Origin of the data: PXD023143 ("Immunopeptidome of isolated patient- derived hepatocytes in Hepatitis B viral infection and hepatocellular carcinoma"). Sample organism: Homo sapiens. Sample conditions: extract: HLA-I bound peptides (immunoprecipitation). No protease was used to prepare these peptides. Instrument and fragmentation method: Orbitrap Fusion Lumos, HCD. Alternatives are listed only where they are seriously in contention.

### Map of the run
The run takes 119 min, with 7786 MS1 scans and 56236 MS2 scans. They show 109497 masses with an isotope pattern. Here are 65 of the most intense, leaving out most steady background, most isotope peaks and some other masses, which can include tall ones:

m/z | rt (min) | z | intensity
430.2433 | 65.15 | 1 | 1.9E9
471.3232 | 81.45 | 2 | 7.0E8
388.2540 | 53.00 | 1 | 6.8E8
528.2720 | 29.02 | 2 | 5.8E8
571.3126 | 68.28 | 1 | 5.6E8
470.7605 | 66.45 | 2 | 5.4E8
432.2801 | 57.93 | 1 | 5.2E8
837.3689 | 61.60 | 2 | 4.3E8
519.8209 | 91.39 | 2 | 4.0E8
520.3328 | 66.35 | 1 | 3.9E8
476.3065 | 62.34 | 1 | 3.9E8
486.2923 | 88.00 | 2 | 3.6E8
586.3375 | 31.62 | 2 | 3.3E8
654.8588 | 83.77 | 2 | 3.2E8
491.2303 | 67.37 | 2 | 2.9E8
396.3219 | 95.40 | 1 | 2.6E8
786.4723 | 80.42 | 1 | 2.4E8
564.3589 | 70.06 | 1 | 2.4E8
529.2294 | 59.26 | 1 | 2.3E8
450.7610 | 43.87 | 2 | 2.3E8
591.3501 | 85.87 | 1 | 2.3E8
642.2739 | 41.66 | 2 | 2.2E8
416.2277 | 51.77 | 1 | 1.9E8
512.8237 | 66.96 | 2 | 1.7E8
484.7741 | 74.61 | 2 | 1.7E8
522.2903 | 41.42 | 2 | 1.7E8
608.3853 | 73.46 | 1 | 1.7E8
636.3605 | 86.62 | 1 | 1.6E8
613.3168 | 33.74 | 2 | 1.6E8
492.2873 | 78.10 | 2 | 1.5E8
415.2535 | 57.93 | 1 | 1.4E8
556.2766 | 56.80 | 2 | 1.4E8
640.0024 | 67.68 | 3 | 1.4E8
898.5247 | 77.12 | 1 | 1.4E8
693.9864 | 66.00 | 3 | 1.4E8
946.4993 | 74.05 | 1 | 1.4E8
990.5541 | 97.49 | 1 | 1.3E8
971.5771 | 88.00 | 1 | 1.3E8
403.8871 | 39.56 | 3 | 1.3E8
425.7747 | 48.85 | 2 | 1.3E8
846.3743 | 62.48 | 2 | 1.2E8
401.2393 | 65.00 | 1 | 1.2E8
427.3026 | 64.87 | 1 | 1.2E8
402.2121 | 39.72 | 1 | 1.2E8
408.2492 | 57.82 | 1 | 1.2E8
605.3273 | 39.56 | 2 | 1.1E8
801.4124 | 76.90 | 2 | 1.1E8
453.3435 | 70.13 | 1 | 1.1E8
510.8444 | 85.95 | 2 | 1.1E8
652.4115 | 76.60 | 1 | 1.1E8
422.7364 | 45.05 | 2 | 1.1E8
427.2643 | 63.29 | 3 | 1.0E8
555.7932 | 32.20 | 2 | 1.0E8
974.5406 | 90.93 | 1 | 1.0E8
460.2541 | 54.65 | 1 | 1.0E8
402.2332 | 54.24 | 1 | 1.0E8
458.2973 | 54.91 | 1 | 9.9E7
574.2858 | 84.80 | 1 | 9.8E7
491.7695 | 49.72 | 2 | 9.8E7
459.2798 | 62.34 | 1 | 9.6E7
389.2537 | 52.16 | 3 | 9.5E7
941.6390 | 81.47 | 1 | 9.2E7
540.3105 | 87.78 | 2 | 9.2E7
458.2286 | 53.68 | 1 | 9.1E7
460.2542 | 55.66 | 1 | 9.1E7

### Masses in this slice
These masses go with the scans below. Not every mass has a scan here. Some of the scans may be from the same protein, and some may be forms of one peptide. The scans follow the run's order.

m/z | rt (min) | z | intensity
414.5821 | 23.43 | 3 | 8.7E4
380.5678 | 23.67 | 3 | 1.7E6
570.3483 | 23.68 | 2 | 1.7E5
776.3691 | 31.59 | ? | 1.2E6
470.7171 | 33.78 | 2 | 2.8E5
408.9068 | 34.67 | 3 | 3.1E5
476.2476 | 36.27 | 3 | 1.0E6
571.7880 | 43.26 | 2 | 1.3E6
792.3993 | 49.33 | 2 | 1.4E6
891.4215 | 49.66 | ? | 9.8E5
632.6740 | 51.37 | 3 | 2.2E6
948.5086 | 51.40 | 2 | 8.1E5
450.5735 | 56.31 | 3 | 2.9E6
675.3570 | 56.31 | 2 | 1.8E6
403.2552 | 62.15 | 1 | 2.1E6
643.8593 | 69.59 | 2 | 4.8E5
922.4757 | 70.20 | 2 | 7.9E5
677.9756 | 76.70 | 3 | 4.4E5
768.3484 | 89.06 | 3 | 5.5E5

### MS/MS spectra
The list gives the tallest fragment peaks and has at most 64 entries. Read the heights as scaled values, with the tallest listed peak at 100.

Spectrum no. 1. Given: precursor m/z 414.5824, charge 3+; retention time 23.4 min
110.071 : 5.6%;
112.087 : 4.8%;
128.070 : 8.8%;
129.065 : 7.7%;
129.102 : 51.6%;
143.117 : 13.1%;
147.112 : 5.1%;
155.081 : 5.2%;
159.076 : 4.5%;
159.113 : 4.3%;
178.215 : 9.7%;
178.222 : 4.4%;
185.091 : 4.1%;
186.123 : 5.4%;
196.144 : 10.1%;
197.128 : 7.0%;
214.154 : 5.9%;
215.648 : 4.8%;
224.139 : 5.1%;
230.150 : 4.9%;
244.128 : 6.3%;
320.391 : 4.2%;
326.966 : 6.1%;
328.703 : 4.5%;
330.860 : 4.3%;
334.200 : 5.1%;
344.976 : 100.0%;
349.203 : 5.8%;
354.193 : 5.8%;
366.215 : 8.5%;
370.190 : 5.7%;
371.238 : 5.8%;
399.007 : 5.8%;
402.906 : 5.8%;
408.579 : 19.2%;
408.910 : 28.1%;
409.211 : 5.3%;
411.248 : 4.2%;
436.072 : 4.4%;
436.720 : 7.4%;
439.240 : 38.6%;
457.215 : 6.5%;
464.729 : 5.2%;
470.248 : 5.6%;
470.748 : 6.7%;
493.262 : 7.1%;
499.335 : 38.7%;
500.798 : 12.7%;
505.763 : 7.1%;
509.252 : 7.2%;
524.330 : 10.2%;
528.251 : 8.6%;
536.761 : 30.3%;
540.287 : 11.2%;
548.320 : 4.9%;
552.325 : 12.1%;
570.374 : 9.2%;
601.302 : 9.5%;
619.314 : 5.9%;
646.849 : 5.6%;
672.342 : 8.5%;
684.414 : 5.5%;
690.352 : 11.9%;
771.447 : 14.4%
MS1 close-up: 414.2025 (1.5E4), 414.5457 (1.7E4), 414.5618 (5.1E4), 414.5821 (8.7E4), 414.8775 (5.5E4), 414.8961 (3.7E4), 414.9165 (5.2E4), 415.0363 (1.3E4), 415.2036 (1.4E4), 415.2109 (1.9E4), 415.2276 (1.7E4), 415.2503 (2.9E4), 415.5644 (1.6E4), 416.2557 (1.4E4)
Peak labels:
  112.087 imm(R-17)
  129.102 y1-18
  147.112 y1
  214.154 a2
  224.139 b2-18
  334.200 y6-17^2
  408.579 parent-18^3
  408.910 parent-17^3
  439.240 int NAPR
  499.335 y4
  500.798 y9^2
  548.320 b10^2
  570.374 y5
  684.414 y6
  771.447 y7
Proposed sequence: QLTKSNAPRVK (99%)
From: Glutamate dehydrogenase 1, mitochondrial (GLUD1, P00367) (or a close relative)

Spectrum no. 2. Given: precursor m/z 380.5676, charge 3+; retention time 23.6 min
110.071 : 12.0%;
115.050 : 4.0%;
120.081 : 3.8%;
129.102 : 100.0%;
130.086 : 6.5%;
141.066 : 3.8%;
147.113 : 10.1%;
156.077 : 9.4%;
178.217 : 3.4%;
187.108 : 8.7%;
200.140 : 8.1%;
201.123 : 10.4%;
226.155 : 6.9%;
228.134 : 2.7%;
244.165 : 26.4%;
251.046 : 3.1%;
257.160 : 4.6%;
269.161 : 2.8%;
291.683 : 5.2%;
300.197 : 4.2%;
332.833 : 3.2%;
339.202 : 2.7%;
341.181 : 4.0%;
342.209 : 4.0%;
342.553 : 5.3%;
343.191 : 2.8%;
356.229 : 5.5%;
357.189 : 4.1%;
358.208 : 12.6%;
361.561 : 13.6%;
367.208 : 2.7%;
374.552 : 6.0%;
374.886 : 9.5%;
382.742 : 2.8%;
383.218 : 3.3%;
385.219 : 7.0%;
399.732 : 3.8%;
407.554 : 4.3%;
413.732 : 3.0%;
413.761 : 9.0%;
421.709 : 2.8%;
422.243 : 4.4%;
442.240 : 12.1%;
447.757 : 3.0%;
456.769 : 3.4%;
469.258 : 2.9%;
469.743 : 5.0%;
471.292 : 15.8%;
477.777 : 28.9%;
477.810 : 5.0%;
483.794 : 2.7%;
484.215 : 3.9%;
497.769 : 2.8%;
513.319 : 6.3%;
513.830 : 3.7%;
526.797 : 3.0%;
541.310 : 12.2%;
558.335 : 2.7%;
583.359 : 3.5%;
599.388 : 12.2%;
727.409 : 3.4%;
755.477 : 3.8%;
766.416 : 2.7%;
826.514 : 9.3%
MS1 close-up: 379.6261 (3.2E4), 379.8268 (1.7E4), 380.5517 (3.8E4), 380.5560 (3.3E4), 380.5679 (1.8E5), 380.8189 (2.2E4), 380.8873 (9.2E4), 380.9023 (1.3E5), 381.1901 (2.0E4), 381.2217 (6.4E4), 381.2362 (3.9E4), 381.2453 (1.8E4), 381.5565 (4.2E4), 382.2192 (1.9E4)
Peak labels:
  115.050 b2
  129.102 y1-18
  130.086 y1-17
  147.113 y1
  226.155 y2-18
  228.134 int AGV
  244.165 y2
  257.160 int GAK
  291.683 y5-17^2
  300.197 y5^2
  341.181 y3-17
  342.553 y10^3
  356.229 int KIN
  358.208 y3
  361.561 y11^3
  367.208 b5-18
  382.742 b9-18^2
  385.219 b5
  413.761 y8^2
  442.240 b6
  471.292 y4
  477.810 y9^2
  541.310 b7
  599.388 y5
  755.477 y7
  826.514 y8
Proposed sequence: GGAKAGVKINPK (99%)
From: Glutamate dehydrogenase 1, mitochondrial (GLUD1, P00367) (or a close relative)

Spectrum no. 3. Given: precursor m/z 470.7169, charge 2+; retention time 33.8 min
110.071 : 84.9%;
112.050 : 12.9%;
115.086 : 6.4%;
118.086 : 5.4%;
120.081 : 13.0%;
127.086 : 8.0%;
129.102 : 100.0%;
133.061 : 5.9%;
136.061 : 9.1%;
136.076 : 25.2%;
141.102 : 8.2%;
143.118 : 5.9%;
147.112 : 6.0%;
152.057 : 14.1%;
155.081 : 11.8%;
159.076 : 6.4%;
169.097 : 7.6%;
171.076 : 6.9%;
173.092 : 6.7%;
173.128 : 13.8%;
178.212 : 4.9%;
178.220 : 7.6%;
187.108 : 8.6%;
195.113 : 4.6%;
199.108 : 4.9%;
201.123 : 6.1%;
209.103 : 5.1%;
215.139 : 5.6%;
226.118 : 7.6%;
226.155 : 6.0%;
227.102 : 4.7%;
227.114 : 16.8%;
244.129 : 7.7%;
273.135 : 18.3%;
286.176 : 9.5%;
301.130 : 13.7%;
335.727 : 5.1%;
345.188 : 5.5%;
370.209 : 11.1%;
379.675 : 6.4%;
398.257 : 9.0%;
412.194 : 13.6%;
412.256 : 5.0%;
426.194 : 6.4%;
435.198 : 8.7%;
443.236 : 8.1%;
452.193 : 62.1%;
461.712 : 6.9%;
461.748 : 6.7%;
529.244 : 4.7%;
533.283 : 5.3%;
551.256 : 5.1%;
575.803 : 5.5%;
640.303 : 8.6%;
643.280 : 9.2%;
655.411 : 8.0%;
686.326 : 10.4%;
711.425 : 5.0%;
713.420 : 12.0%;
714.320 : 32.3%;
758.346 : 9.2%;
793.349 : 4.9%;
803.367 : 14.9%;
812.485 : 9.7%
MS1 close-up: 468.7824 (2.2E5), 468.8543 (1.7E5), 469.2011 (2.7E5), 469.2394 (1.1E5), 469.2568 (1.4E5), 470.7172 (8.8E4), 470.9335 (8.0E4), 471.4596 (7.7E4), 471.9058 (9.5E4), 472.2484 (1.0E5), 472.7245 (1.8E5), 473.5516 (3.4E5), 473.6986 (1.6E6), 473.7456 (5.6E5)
Peak labels:
  110.071 imm(H)
  136.076 imm(Y)
  209.103 y2-18
  227.114 y2
  273.135 a2
  301.130 b2
  412.194 y4
  426.194 b7^2
  461.712 parent-18^2
  529.244 b4
  640.303 y6
  643.280 b5
  686.326 a6
  714.320 b6
  803.367 y7
Proposed sequence: HYDINAHA (95%)
From: Glutamate dehydrogenase 1, mitochondrial (GLUD1, P00367) (or a close relative)

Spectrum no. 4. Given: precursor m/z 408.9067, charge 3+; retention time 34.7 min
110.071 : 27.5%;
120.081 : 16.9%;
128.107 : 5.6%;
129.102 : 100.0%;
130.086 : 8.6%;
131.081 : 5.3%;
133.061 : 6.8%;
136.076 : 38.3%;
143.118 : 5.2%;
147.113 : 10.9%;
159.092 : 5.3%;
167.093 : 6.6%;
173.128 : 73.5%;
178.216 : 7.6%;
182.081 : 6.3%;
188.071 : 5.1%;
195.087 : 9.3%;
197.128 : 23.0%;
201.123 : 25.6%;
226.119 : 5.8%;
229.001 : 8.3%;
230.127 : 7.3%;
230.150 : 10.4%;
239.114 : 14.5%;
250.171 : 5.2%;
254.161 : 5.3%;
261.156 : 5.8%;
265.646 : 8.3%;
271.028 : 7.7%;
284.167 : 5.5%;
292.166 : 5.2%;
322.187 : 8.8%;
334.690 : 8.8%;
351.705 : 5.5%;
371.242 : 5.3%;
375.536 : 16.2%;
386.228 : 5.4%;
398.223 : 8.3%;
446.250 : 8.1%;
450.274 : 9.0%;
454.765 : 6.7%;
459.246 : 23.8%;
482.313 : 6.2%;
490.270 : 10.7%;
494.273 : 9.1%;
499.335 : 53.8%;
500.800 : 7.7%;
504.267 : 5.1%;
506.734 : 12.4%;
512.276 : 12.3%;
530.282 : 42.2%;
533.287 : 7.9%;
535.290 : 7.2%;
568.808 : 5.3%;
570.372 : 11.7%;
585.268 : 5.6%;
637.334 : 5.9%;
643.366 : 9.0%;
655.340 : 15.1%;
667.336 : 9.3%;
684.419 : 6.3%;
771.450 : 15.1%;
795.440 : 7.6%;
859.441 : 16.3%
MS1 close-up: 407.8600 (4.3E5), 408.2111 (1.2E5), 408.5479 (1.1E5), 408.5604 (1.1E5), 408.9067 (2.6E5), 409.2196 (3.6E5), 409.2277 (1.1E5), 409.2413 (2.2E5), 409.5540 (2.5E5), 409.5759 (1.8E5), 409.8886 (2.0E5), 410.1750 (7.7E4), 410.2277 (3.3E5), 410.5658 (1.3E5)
Against scan 1, the neutral mass is about 17.03 Da lighter. The peaks in common include that scan's y1, y4, y5, y6, y7 and y9^2.
Peak labels:
  129.102 y1-18
  130.086 y1-17
  147.113 y1
  197.128 a2
  250.171 y4^2
  386.228 y7^2
  450.274 y8^2
  482.313 y4-17
  490.270 b9^2
  499.335 y4
  500.800 y9^2
  570.372 y5
  637.334 b6-18
  655.340 b6
  684.419 y6
  771.450 y7
Proposed sequence: [Gln->pyro-Glu]-QLTKSNAPRVK (99%)
From: Glutamate dehydrogenase 1, mitochondrial (GLUD1, P00367) (or a close relative)

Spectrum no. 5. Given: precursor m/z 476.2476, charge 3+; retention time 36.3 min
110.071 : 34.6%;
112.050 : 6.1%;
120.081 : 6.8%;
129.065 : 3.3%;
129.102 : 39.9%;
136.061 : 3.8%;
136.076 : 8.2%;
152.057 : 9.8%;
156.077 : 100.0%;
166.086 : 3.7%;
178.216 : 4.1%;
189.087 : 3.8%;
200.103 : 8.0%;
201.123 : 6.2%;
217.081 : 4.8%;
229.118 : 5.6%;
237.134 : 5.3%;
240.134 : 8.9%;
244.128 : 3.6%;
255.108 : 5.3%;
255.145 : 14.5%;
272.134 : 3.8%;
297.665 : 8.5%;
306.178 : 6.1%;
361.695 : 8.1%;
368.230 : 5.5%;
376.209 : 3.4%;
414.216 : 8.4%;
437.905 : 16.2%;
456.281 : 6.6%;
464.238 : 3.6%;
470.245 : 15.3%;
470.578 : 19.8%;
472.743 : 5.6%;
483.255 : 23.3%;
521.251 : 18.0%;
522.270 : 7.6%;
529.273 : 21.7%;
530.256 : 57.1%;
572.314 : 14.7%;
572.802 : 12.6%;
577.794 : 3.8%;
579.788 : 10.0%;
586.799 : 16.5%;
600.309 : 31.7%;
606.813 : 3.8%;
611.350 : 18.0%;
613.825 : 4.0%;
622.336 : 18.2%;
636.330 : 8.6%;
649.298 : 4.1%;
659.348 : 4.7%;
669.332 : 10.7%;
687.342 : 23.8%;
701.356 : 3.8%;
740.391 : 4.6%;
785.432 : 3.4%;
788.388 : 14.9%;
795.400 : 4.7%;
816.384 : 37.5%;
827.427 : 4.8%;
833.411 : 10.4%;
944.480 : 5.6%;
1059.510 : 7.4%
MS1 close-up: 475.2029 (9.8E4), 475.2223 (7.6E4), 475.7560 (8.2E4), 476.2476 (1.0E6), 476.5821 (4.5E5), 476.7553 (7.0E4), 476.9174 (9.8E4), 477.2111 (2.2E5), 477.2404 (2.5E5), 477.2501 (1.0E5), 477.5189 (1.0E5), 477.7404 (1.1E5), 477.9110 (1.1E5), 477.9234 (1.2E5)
Peak labels:
  110.071 imm(H)
  129.065 int GA
  156.077 y1
  189.087 int SE-28
  201.123 int IS
  217.081 int SE
  229.118 int DI
  237.134 y2-18
  244.128 int KD
  255.108 b2-17
  255.145 y2
  272.134 b2
  297.665 y5-17^2
  306.178 y5^2
  361.695 y6-18^2
  368.230 y3
  414.216 y7^2
  437.905 y12^3
  456.281 int KDIV
  470.245 parent-18^3
  470.578 parent-18^3 13C
  472.743 b9^2
  483.255 y4
  521.251 b10-18^2
  529.273 b5
  530.256 b10^2
  572.314 a6
  577.794 b11-18^2
  586.799 b11^2
  600.309 b6
  611.350 y5
  636.330 b12^2
  659.348 a7
  669.332 b7-18
  687.342 b7
  740.391 y6
  788.388 a8
  816.384 b8
  827.427 y7
  944.480 b9
  1059.510 b10
Proposed sequence: DRISGASEKDIVH (99%)
From: Glutamate dehydrogenase 1, mitochondrial (GLUD1, P00367)

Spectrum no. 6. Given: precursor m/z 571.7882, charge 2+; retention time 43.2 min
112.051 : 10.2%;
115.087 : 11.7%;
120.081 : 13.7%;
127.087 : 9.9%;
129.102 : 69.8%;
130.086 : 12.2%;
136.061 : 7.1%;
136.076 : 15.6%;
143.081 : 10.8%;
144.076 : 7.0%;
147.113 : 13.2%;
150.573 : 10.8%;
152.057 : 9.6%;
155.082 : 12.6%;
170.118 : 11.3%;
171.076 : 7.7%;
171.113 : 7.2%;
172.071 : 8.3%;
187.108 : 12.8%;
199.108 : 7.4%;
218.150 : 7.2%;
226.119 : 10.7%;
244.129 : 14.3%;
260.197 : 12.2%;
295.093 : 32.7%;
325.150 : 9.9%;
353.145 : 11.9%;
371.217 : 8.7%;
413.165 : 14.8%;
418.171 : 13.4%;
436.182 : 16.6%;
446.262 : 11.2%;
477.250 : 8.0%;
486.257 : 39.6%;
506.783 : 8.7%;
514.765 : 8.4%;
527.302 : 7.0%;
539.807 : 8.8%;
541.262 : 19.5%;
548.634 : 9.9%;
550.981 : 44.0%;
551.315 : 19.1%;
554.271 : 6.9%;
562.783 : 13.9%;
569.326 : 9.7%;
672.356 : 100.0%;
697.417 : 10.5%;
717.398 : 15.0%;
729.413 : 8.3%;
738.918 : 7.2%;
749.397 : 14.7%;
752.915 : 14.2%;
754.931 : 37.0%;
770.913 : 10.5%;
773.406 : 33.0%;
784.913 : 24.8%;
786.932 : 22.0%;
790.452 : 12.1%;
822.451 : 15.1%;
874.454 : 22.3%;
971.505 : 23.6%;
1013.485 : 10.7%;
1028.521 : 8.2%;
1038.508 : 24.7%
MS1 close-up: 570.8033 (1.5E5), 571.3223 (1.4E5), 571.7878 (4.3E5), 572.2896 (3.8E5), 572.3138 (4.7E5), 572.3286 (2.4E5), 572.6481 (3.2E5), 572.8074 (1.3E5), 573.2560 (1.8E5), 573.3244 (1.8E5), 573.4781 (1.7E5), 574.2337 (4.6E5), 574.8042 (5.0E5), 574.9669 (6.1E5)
Peak labels:
  144.076 a2
  172.071 b2
  260.197 y2
  353.145 b4-17
  413.165 int PEAD
  446.262 y4
  477.250 y9-18^2
  486.257 y9^2
  514.765 y10^2
  541.262 int PEADK
  562.783 parent-18^2
  672.356 y6
  773.406 y7
  874.454 y8
  971.505 y9
  1028.521 y10
Proposed sequence: NGPTTPEADKI (99%)
From: Glutamate dehydrogenase 1, mitochondrial (GLUD1, P00367) (or a close relative)

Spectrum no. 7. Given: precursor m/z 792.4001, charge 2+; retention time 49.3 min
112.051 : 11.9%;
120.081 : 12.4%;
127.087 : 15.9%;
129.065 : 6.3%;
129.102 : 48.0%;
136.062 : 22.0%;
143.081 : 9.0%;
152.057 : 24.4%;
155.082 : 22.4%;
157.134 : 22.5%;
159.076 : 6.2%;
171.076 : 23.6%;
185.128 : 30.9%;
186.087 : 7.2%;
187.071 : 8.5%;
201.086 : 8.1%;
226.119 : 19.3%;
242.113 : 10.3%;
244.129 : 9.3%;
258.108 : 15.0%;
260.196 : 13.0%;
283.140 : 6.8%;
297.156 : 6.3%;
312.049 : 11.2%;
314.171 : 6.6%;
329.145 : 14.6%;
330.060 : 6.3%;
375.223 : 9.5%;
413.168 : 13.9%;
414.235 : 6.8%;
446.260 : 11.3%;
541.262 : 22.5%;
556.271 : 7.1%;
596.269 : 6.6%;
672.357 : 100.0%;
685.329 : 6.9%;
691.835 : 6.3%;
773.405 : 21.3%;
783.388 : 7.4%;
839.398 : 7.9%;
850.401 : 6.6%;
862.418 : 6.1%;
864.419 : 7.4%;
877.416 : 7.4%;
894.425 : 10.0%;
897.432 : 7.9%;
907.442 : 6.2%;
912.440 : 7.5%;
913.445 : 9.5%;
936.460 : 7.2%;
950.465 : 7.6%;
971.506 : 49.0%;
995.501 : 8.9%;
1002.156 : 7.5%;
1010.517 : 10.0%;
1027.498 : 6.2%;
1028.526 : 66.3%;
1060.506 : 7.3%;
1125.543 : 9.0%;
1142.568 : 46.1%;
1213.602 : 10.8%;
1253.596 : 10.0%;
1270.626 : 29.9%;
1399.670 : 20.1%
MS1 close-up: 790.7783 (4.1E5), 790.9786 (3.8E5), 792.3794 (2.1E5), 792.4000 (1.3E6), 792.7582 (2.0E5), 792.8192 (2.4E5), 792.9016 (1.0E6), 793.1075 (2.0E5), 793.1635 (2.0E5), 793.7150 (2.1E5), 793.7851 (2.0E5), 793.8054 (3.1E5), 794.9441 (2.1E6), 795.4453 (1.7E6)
Compared with scan 6, the neutral mass is about 441.22 Da heavier. The peaks in common include scan 6's y2, y4, y6, y7, y9 and y10.
Peak labels:
  127.087 int GP-28
  129.065 int GA
  155.082 int GP
  157.134 a2
  159.076 int EG-28
  185.128 b2
  186.087 int AN
  187.071 int EG
  201.086 int AE
  244.129 int DK
  258.108 int AEG
  260.196 y2
  314.171 b3
  329.145 int AEGA
  375.223 y3
  413.168 int PEAD
  446.260 y4
  541.262 int PEADK
  556.271 b6
  596.269 b7-17
  672.357 y6
  773.405 y7
  783.388 parent-18^2
  894.425 b10-18
  912.440 b10
  971.506 y9
  1010.517 y10-18
  1028.526 y10
  1125.543 y11-17
  1142.568 y11
  1213.602 y12
  1253.596 y13-17
  1270.626 y13
  1399.670 y14
Proposed sequence: IAEGANGPTTPEADKI (99%)
From: Glutamate dehydrogenase 1, mitochondrial (GLUD1, P00367) (or a close relative)

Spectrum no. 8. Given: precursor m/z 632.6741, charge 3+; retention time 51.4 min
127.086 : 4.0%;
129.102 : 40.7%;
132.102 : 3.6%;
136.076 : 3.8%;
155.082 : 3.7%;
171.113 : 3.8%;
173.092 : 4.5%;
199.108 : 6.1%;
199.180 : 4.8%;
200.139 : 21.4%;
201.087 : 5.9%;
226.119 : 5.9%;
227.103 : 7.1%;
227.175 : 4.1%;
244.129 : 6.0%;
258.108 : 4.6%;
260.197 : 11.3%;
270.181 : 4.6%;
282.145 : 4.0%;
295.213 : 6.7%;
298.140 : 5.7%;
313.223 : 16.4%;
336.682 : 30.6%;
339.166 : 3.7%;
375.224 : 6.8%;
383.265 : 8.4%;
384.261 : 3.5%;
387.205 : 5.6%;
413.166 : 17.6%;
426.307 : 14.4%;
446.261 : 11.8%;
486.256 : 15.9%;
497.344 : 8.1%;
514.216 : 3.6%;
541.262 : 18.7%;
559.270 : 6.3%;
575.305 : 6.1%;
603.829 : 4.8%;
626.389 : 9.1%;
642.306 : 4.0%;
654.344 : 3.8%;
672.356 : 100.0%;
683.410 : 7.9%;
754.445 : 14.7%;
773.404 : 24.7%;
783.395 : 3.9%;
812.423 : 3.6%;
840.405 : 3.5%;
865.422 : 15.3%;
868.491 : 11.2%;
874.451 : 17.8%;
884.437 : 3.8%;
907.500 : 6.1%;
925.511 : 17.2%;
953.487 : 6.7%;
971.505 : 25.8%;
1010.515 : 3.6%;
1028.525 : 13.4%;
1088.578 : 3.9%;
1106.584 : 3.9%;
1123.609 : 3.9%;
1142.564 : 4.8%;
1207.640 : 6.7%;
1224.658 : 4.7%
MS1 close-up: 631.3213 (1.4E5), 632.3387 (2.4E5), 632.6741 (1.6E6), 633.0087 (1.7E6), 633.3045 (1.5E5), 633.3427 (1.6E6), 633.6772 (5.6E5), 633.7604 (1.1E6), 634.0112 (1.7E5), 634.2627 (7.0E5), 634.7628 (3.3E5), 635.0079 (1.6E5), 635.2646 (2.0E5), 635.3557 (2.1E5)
Against scan 7, this peptide measures about 312.21 Da heavier. Recurring here: scan 7's y2, y3, y4, y6, y7, y9, y10 and y11. Shifted by that mass: that scan's b2 to 497.344 (b5 here), b3 to 626.389 (b6 here), b6 to 868.491 (b9 here), b10 to 1224.658 (b13 here).
Peak labels:
  127.086 int GP-28
  132.102 y1
  155.082 int GP
  171.113 int PT-28
  173.092 int AE-28
  199.108 int PT
  199.180 int II-28
  200.139 b2
  201.087 int AE
  227.103 int PE
  227.175 int II
  244.129 int DK
  258.108 int AEG
  260.197 y2
  295.213 b3-18
  298.140 int PEA
  313.223 b3
  336.682 y6^2
  375.224 y3
  387.205 y7^2
  413.166 int PEAD
  426.307 b4
  446.261 y4
  486.256 y9^2
  497.344 b5
  541.262 int PEADK
  575.305 y5
  603.829 b13-18^2
  626.389 b6
  654.344 y6-18
  672.356 y6
  683.410 b7
  754.445 b8
  773.404 y7
  783.395 y16-18^2
  868.491 b9
  874.451 y8
  907.500 b10-18
  925.511 b10
  953.487 y9-18
  971.505 y9
  1010.515 y10-18
  1028.525 y10
  1106.584 b12-17
  1123.609 b12
  1142.564 y11
  1207.640 b13-17
  1224.658 b13
Proposed sequence: AKIIAEGANGPTTPEADKI (99%)
From: Glutamate dehydrogenase 1, mitochondrial (GLUD1, P00367) (or a close relative)

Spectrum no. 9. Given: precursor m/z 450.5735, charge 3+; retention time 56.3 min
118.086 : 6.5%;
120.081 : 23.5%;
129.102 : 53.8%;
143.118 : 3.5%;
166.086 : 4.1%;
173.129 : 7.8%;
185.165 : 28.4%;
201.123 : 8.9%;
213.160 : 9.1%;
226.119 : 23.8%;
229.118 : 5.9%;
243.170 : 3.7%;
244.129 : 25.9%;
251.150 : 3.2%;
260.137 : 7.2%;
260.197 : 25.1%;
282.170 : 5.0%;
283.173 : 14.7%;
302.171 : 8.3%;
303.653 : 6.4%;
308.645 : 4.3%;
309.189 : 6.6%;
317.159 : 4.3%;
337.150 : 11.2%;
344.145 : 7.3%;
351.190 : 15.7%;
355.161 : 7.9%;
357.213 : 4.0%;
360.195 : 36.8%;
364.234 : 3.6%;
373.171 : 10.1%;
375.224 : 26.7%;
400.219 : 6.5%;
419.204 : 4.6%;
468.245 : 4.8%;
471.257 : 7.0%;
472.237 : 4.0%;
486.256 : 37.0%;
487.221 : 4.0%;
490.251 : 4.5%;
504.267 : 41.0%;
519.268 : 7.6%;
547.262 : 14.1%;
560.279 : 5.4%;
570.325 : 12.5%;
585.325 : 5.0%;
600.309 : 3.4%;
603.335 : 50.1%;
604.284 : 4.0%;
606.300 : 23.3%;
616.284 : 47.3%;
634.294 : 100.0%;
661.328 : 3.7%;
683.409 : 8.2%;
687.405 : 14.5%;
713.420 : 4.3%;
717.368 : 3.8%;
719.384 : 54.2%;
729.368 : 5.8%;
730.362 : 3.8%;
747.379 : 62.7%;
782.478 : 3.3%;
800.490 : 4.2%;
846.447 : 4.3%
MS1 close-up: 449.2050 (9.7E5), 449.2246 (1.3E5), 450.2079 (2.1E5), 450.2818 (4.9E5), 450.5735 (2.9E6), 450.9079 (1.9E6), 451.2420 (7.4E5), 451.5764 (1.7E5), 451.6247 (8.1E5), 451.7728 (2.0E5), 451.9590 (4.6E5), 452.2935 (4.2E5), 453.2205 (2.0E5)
Peak labels:
  120.081 imm(F)
  173.129 int SI-28
  185.165 int IV-28
  201.123 int SI
  213.160 int IV
  229.118 int VE
  243.170 y2-17
  244.129 int DK
  260.197 y2
  302.171 y5^2
  308.645 b6-18^2
  344.145 int VED
  355.161 int EDK-18
  357.213 y3-18
  373.171 int EDK
  375.224 y3
  419.204 b3
  472.237 int VEDK
  486.256 y4-18
  504.267 y4
  519.268 a5
  547.262 b5
  585.325 y5-18
  603.335 y5
  606.300 a6
  616.284 b6-18
  634.294 b6
  719.384 a7
  729.368 b7-18
  747.379 b7
  846.447 b8
Proposed sequence: FDRGASIVEDKL (99%)
From: Glutamate dehydrogenase 1, mitochondrial (GLUD1, P00367) (or a close relative)

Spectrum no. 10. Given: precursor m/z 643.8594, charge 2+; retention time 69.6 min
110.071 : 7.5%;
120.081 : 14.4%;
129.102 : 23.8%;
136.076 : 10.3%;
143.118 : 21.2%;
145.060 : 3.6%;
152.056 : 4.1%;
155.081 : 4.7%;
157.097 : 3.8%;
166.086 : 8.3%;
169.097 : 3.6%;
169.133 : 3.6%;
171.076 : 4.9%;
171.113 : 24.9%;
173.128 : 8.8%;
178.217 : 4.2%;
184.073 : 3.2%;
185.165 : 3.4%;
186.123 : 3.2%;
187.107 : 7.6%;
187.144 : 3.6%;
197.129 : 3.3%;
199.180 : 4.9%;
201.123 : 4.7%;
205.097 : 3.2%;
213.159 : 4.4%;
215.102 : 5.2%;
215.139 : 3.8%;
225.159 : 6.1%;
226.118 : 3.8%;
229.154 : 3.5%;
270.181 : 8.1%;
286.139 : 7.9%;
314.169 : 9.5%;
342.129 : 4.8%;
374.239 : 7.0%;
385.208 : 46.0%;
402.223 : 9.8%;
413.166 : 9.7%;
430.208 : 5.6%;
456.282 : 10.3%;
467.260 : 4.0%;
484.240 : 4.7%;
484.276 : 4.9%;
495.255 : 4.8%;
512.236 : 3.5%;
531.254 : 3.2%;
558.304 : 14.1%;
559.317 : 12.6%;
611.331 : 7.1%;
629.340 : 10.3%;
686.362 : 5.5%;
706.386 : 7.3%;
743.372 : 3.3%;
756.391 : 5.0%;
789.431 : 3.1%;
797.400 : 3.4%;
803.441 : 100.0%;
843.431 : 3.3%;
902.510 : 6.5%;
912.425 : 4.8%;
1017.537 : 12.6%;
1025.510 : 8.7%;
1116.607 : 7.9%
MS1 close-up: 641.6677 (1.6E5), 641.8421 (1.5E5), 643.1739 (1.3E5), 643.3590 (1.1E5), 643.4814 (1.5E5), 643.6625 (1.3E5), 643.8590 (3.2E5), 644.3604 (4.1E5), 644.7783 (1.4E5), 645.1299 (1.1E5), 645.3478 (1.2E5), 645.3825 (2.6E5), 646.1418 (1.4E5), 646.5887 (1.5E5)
Peak labels:
  120.081 imm(F)
  143.118 a2
  157.097 y2-18
  169.133 int VP-28
  171.113 b2
  187.107 int VD-28
  197.129 int VP
  205.097 int FG
  215.102 int VD
  270.181 b3
  314.169 int VVD
  374.239 y4
  385.208 b4
  402.223 y9^2
  430.208 int PFGGA
  456.282 a5
  484.276 b5
  558.304 int PFGGAK
  559.317 y7
  706.386 y8
  803.441 y9
  902.510 y10
  1017.537 y11
  1116.607 y12
Proposed sequence: AVVDVPFGGAKAGV (99%)
From: Glutamate dehydrogenase 1, mitochondrial (GLUD1, P00367) (or a close relative)

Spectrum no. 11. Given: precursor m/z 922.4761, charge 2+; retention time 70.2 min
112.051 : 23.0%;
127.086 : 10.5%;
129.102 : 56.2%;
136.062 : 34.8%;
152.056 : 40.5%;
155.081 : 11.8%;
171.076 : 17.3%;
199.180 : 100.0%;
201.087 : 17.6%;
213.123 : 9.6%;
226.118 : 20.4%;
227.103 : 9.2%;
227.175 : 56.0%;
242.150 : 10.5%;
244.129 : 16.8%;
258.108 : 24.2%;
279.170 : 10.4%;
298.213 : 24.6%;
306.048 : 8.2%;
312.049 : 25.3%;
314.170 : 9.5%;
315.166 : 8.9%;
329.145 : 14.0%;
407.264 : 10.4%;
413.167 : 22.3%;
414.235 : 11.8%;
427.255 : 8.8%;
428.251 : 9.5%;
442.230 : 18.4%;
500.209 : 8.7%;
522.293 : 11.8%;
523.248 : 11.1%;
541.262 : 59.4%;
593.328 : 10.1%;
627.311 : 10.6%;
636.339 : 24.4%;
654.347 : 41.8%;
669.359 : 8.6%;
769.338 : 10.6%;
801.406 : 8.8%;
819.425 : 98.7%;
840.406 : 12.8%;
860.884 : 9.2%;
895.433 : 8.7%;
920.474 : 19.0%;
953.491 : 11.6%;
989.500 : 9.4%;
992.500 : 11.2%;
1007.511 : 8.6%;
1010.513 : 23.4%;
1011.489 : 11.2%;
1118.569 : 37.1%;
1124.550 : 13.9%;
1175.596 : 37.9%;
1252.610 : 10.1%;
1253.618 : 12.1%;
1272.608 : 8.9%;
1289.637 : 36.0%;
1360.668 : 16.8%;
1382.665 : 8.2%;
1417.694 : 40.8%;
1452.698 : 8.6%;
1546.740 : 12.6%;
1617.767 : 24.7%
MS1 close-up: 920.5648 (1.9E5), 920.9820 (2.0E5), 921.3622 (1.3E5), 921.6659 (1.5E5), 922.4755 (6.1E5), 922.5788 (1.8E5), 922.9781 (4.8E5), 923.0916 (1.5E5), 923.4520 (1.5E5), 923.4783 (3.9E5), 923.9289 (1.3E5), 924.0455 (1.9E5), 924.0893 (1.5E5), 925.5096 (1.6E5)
Peak labels:
  127.086 int GP-28
  155.081 int GP
  199.180 a2
  201.087 int AE
  227.103 int PE
  227.175 b2
  244.129 int DK
  258.108 int AEG
  279.170 y2
  298.213 b3
  314.170 int IAE
  315.166 int ADK
  329.145 int AEGA
  407.264 y3
  413.167 int PEAD
  427.255 b4
  428.251 int ADKI
  522.293 y4
  541.262 int PEADK
  593.328 y5
  654.347 int PEADKI
  669.359 b7
  801.406 y7-18
  819.425 y7
  920.474 y8
  1007.511 b11-18
  1118.569 y10
  1175.596 y11
  1272.608 y12-17
  1289.637 y12
  1360.668 y13
  1417.694 y14
  1546.740 y15
  1617.767 y16
Proposed sequence: IIAEGANGPTTPEADKIF (99%)
From: Glutamate dehydrogenase 1, mitochondrial (GLUD1, P00367) (or a close relative)

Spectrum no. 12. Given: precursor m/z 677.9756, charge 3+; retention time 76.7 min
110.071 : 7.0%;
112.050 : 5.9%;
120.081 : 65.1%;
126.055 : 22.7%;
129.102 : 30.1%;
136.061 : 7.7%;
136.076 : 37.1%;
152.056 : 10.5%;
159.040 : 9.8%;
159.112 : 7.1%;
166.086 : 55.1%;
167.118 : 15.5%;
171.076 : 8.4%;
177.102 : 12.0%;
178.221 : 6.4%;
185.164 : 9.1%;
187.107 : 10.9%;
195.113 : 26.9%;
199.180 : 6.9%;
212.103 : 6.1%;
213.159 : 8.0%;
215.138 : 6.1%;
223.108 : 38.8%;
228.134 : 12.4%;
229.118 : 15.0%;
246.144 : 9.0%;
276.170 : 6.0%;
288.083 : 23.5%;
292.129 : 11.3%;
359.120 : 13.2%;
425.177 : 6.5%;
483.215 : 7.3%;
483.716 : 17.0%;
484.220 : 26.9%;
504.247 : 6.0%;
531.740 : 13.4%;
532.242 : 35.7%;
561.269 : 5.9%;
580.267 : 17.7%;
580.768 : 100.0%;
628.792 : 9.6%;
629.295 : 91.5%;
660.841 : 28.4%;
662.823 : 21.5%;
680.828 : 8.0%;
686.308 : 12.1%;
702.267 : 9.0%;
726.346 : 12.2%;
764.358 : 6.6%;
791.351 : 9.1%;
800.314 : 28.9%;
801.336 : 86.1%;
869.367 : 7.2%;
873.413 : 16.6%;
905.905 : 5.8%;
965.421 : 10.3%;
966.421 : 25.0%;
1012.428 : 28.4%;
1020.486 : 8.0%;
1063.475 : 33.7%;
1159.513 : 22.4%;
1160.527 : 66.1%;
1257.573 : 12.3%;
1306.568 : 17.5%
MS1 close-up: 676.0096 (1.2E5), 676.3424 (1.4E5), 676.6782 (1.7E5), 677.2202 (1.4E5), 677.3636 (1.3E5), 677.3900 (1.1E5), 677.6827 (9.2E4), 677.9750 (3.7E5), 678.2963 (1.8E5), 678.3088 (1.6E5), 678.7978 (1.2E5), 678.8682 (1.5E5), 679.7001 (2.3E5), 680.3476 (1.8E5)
Peak labels:
  120.081 imm(F)
  166.086 y1
  223.108 y2
  504.247 int KM[Oxidation]VE
  686.308 b6
  726.346 y6
  791.351 b13^2
  801.336 b7
  873.413 y7
  1012.428 b9
  1020.486 y8
  1159.513 b10
  1306.568 b11
Proposed sequence: VADREDDPNFFKM[Oxidation]VEGF (99%)
From: Glutamate dehydrogenase 1, mitochondrial (GLUD1, P00367) (or a close relative)

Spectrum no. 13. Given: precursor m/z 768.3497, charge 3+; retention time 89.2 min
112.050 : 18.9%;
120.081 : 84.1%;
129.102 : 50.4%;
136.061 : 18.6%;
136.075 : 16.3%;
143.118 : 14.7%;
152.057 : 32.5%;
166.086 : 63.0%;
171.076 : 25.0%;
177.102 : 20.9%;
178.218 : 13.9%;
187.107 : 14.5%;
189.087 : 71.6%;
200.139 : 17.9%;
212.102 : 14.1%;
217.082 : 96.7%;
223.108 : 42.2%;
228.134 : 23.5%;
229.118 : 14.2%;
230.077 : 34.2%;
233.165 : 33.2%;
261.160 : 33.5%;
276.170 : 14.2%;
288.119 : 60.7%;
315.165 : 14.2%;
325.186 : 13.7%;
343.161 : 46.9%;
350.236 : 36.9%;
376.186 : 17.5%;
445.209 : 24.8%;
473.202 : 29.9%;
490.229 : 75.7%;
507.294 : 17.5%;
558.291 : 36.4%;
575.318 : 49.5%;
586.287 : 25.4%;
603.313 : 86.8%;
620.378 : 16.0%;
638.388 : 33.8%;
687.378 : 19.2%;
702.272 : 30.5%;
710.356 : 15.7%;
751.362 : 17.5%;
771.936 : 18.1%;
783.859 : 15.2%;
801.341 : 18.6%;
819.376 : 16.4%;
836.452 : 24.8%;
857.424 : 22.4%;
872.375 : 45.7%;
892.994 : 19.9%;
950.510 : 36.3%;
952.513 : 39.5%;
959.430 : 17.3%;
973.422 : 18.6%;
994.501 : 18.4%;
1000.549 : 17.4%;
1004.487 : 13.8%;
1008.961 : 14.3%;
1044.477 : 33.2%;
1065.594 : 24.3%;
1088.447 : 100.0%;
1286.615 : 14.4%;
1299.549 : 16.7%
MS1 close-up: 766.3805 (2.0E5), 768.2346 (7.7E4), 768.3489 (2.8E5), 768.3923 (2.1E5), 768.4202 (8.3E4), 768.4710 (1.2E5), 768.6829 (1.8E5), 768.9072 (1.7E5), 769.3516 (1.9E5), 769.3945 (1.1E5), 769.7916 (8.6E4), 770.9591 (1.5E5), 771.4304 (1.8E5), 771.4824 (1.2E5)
Peak labels:
  120.081 imm(F)
  166.086 y1
  189.087 a2
  217.082 b2
  223.108 y2
  288.119 b3
  710.356 y6
  857.424 y7
  973.422 b9
  1004.487 y8
  1088.447 b10
  1299.549 b12
Proposed sequence: SEAVADREDDPNFFKMVEGF (90%)
From: Glutamate dehydrogenase 1, mitochondrial (GLUD1, P00367)

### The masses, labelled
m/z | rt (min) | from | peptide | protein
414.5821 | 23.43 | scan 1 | QLTKSNAPRVK | GLUD1 (or a close relative)
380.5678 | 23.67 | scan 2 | GGAKAGVKINPK | GLUD1 (or a close relative)
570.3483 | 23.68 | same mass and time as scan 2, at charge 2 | GGAKAGVKINPK | GLUD1 (or a close relative)
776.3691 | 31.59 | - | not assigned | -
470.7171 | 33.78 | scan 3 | HYDINAHA | GLUD1 (or a close relative)
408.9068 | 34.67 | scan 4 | [Gln->pyro-Glu]-QLTKSNAPRVK | GLUD1 (or a close relative)
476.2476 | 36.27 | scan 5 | DRISGASEKDIVH | GLUD1
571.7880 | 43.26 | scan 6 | NGPTTPEADKI | GLUD1 (or a close relative)
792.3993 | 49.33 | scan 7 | IAEGANGPTTPEADKI | GLUD1 (or a close relative)
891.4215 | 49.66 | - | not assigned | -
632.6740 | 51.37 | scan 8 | AKIIAEGANGPTTPEADKI | GLUD1 (or a close relative)
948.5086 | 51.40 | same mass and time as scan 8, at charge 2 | AKIIAEGANGPTTPEADKI | GLUD1 (or a close relative)
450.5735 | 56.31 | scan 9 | FDRGASIVEDKL | GLUD1 (or a close relative)
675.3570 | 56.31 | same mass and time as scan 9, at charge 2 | FDRGASIVEDKL | GLUD1 (or a close relative)
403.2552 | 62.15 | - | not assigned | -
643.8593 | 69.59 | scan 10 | AVVDVPFGGAKAGV | GLUD1 (or a close relative)
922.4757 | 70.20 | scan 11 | IIAEGANGPTTPEADKIF | GLUD1 (or a close relative)
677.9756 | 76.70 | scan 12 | VADREDDPNFFKM[Oxidation]VEGF | GLUD1 (or a close relative)
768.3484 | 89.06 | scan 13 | SEAVADREDDPNFFKMVEGF | GLUD1

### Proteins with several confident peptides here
- Scans 1, 2, 3, 4, 5, 6, 7, 8, 9, 10, 11, 12 and 13: 12 peptides of Glutamate dehydrogenase 1, mitochondrial (GLUD1, P00367). These scans cover residues 54-85, 173-191, 246-253, 387-417 and 495-507 of its 558 residues. 10 of the peptides could also come from a close relative.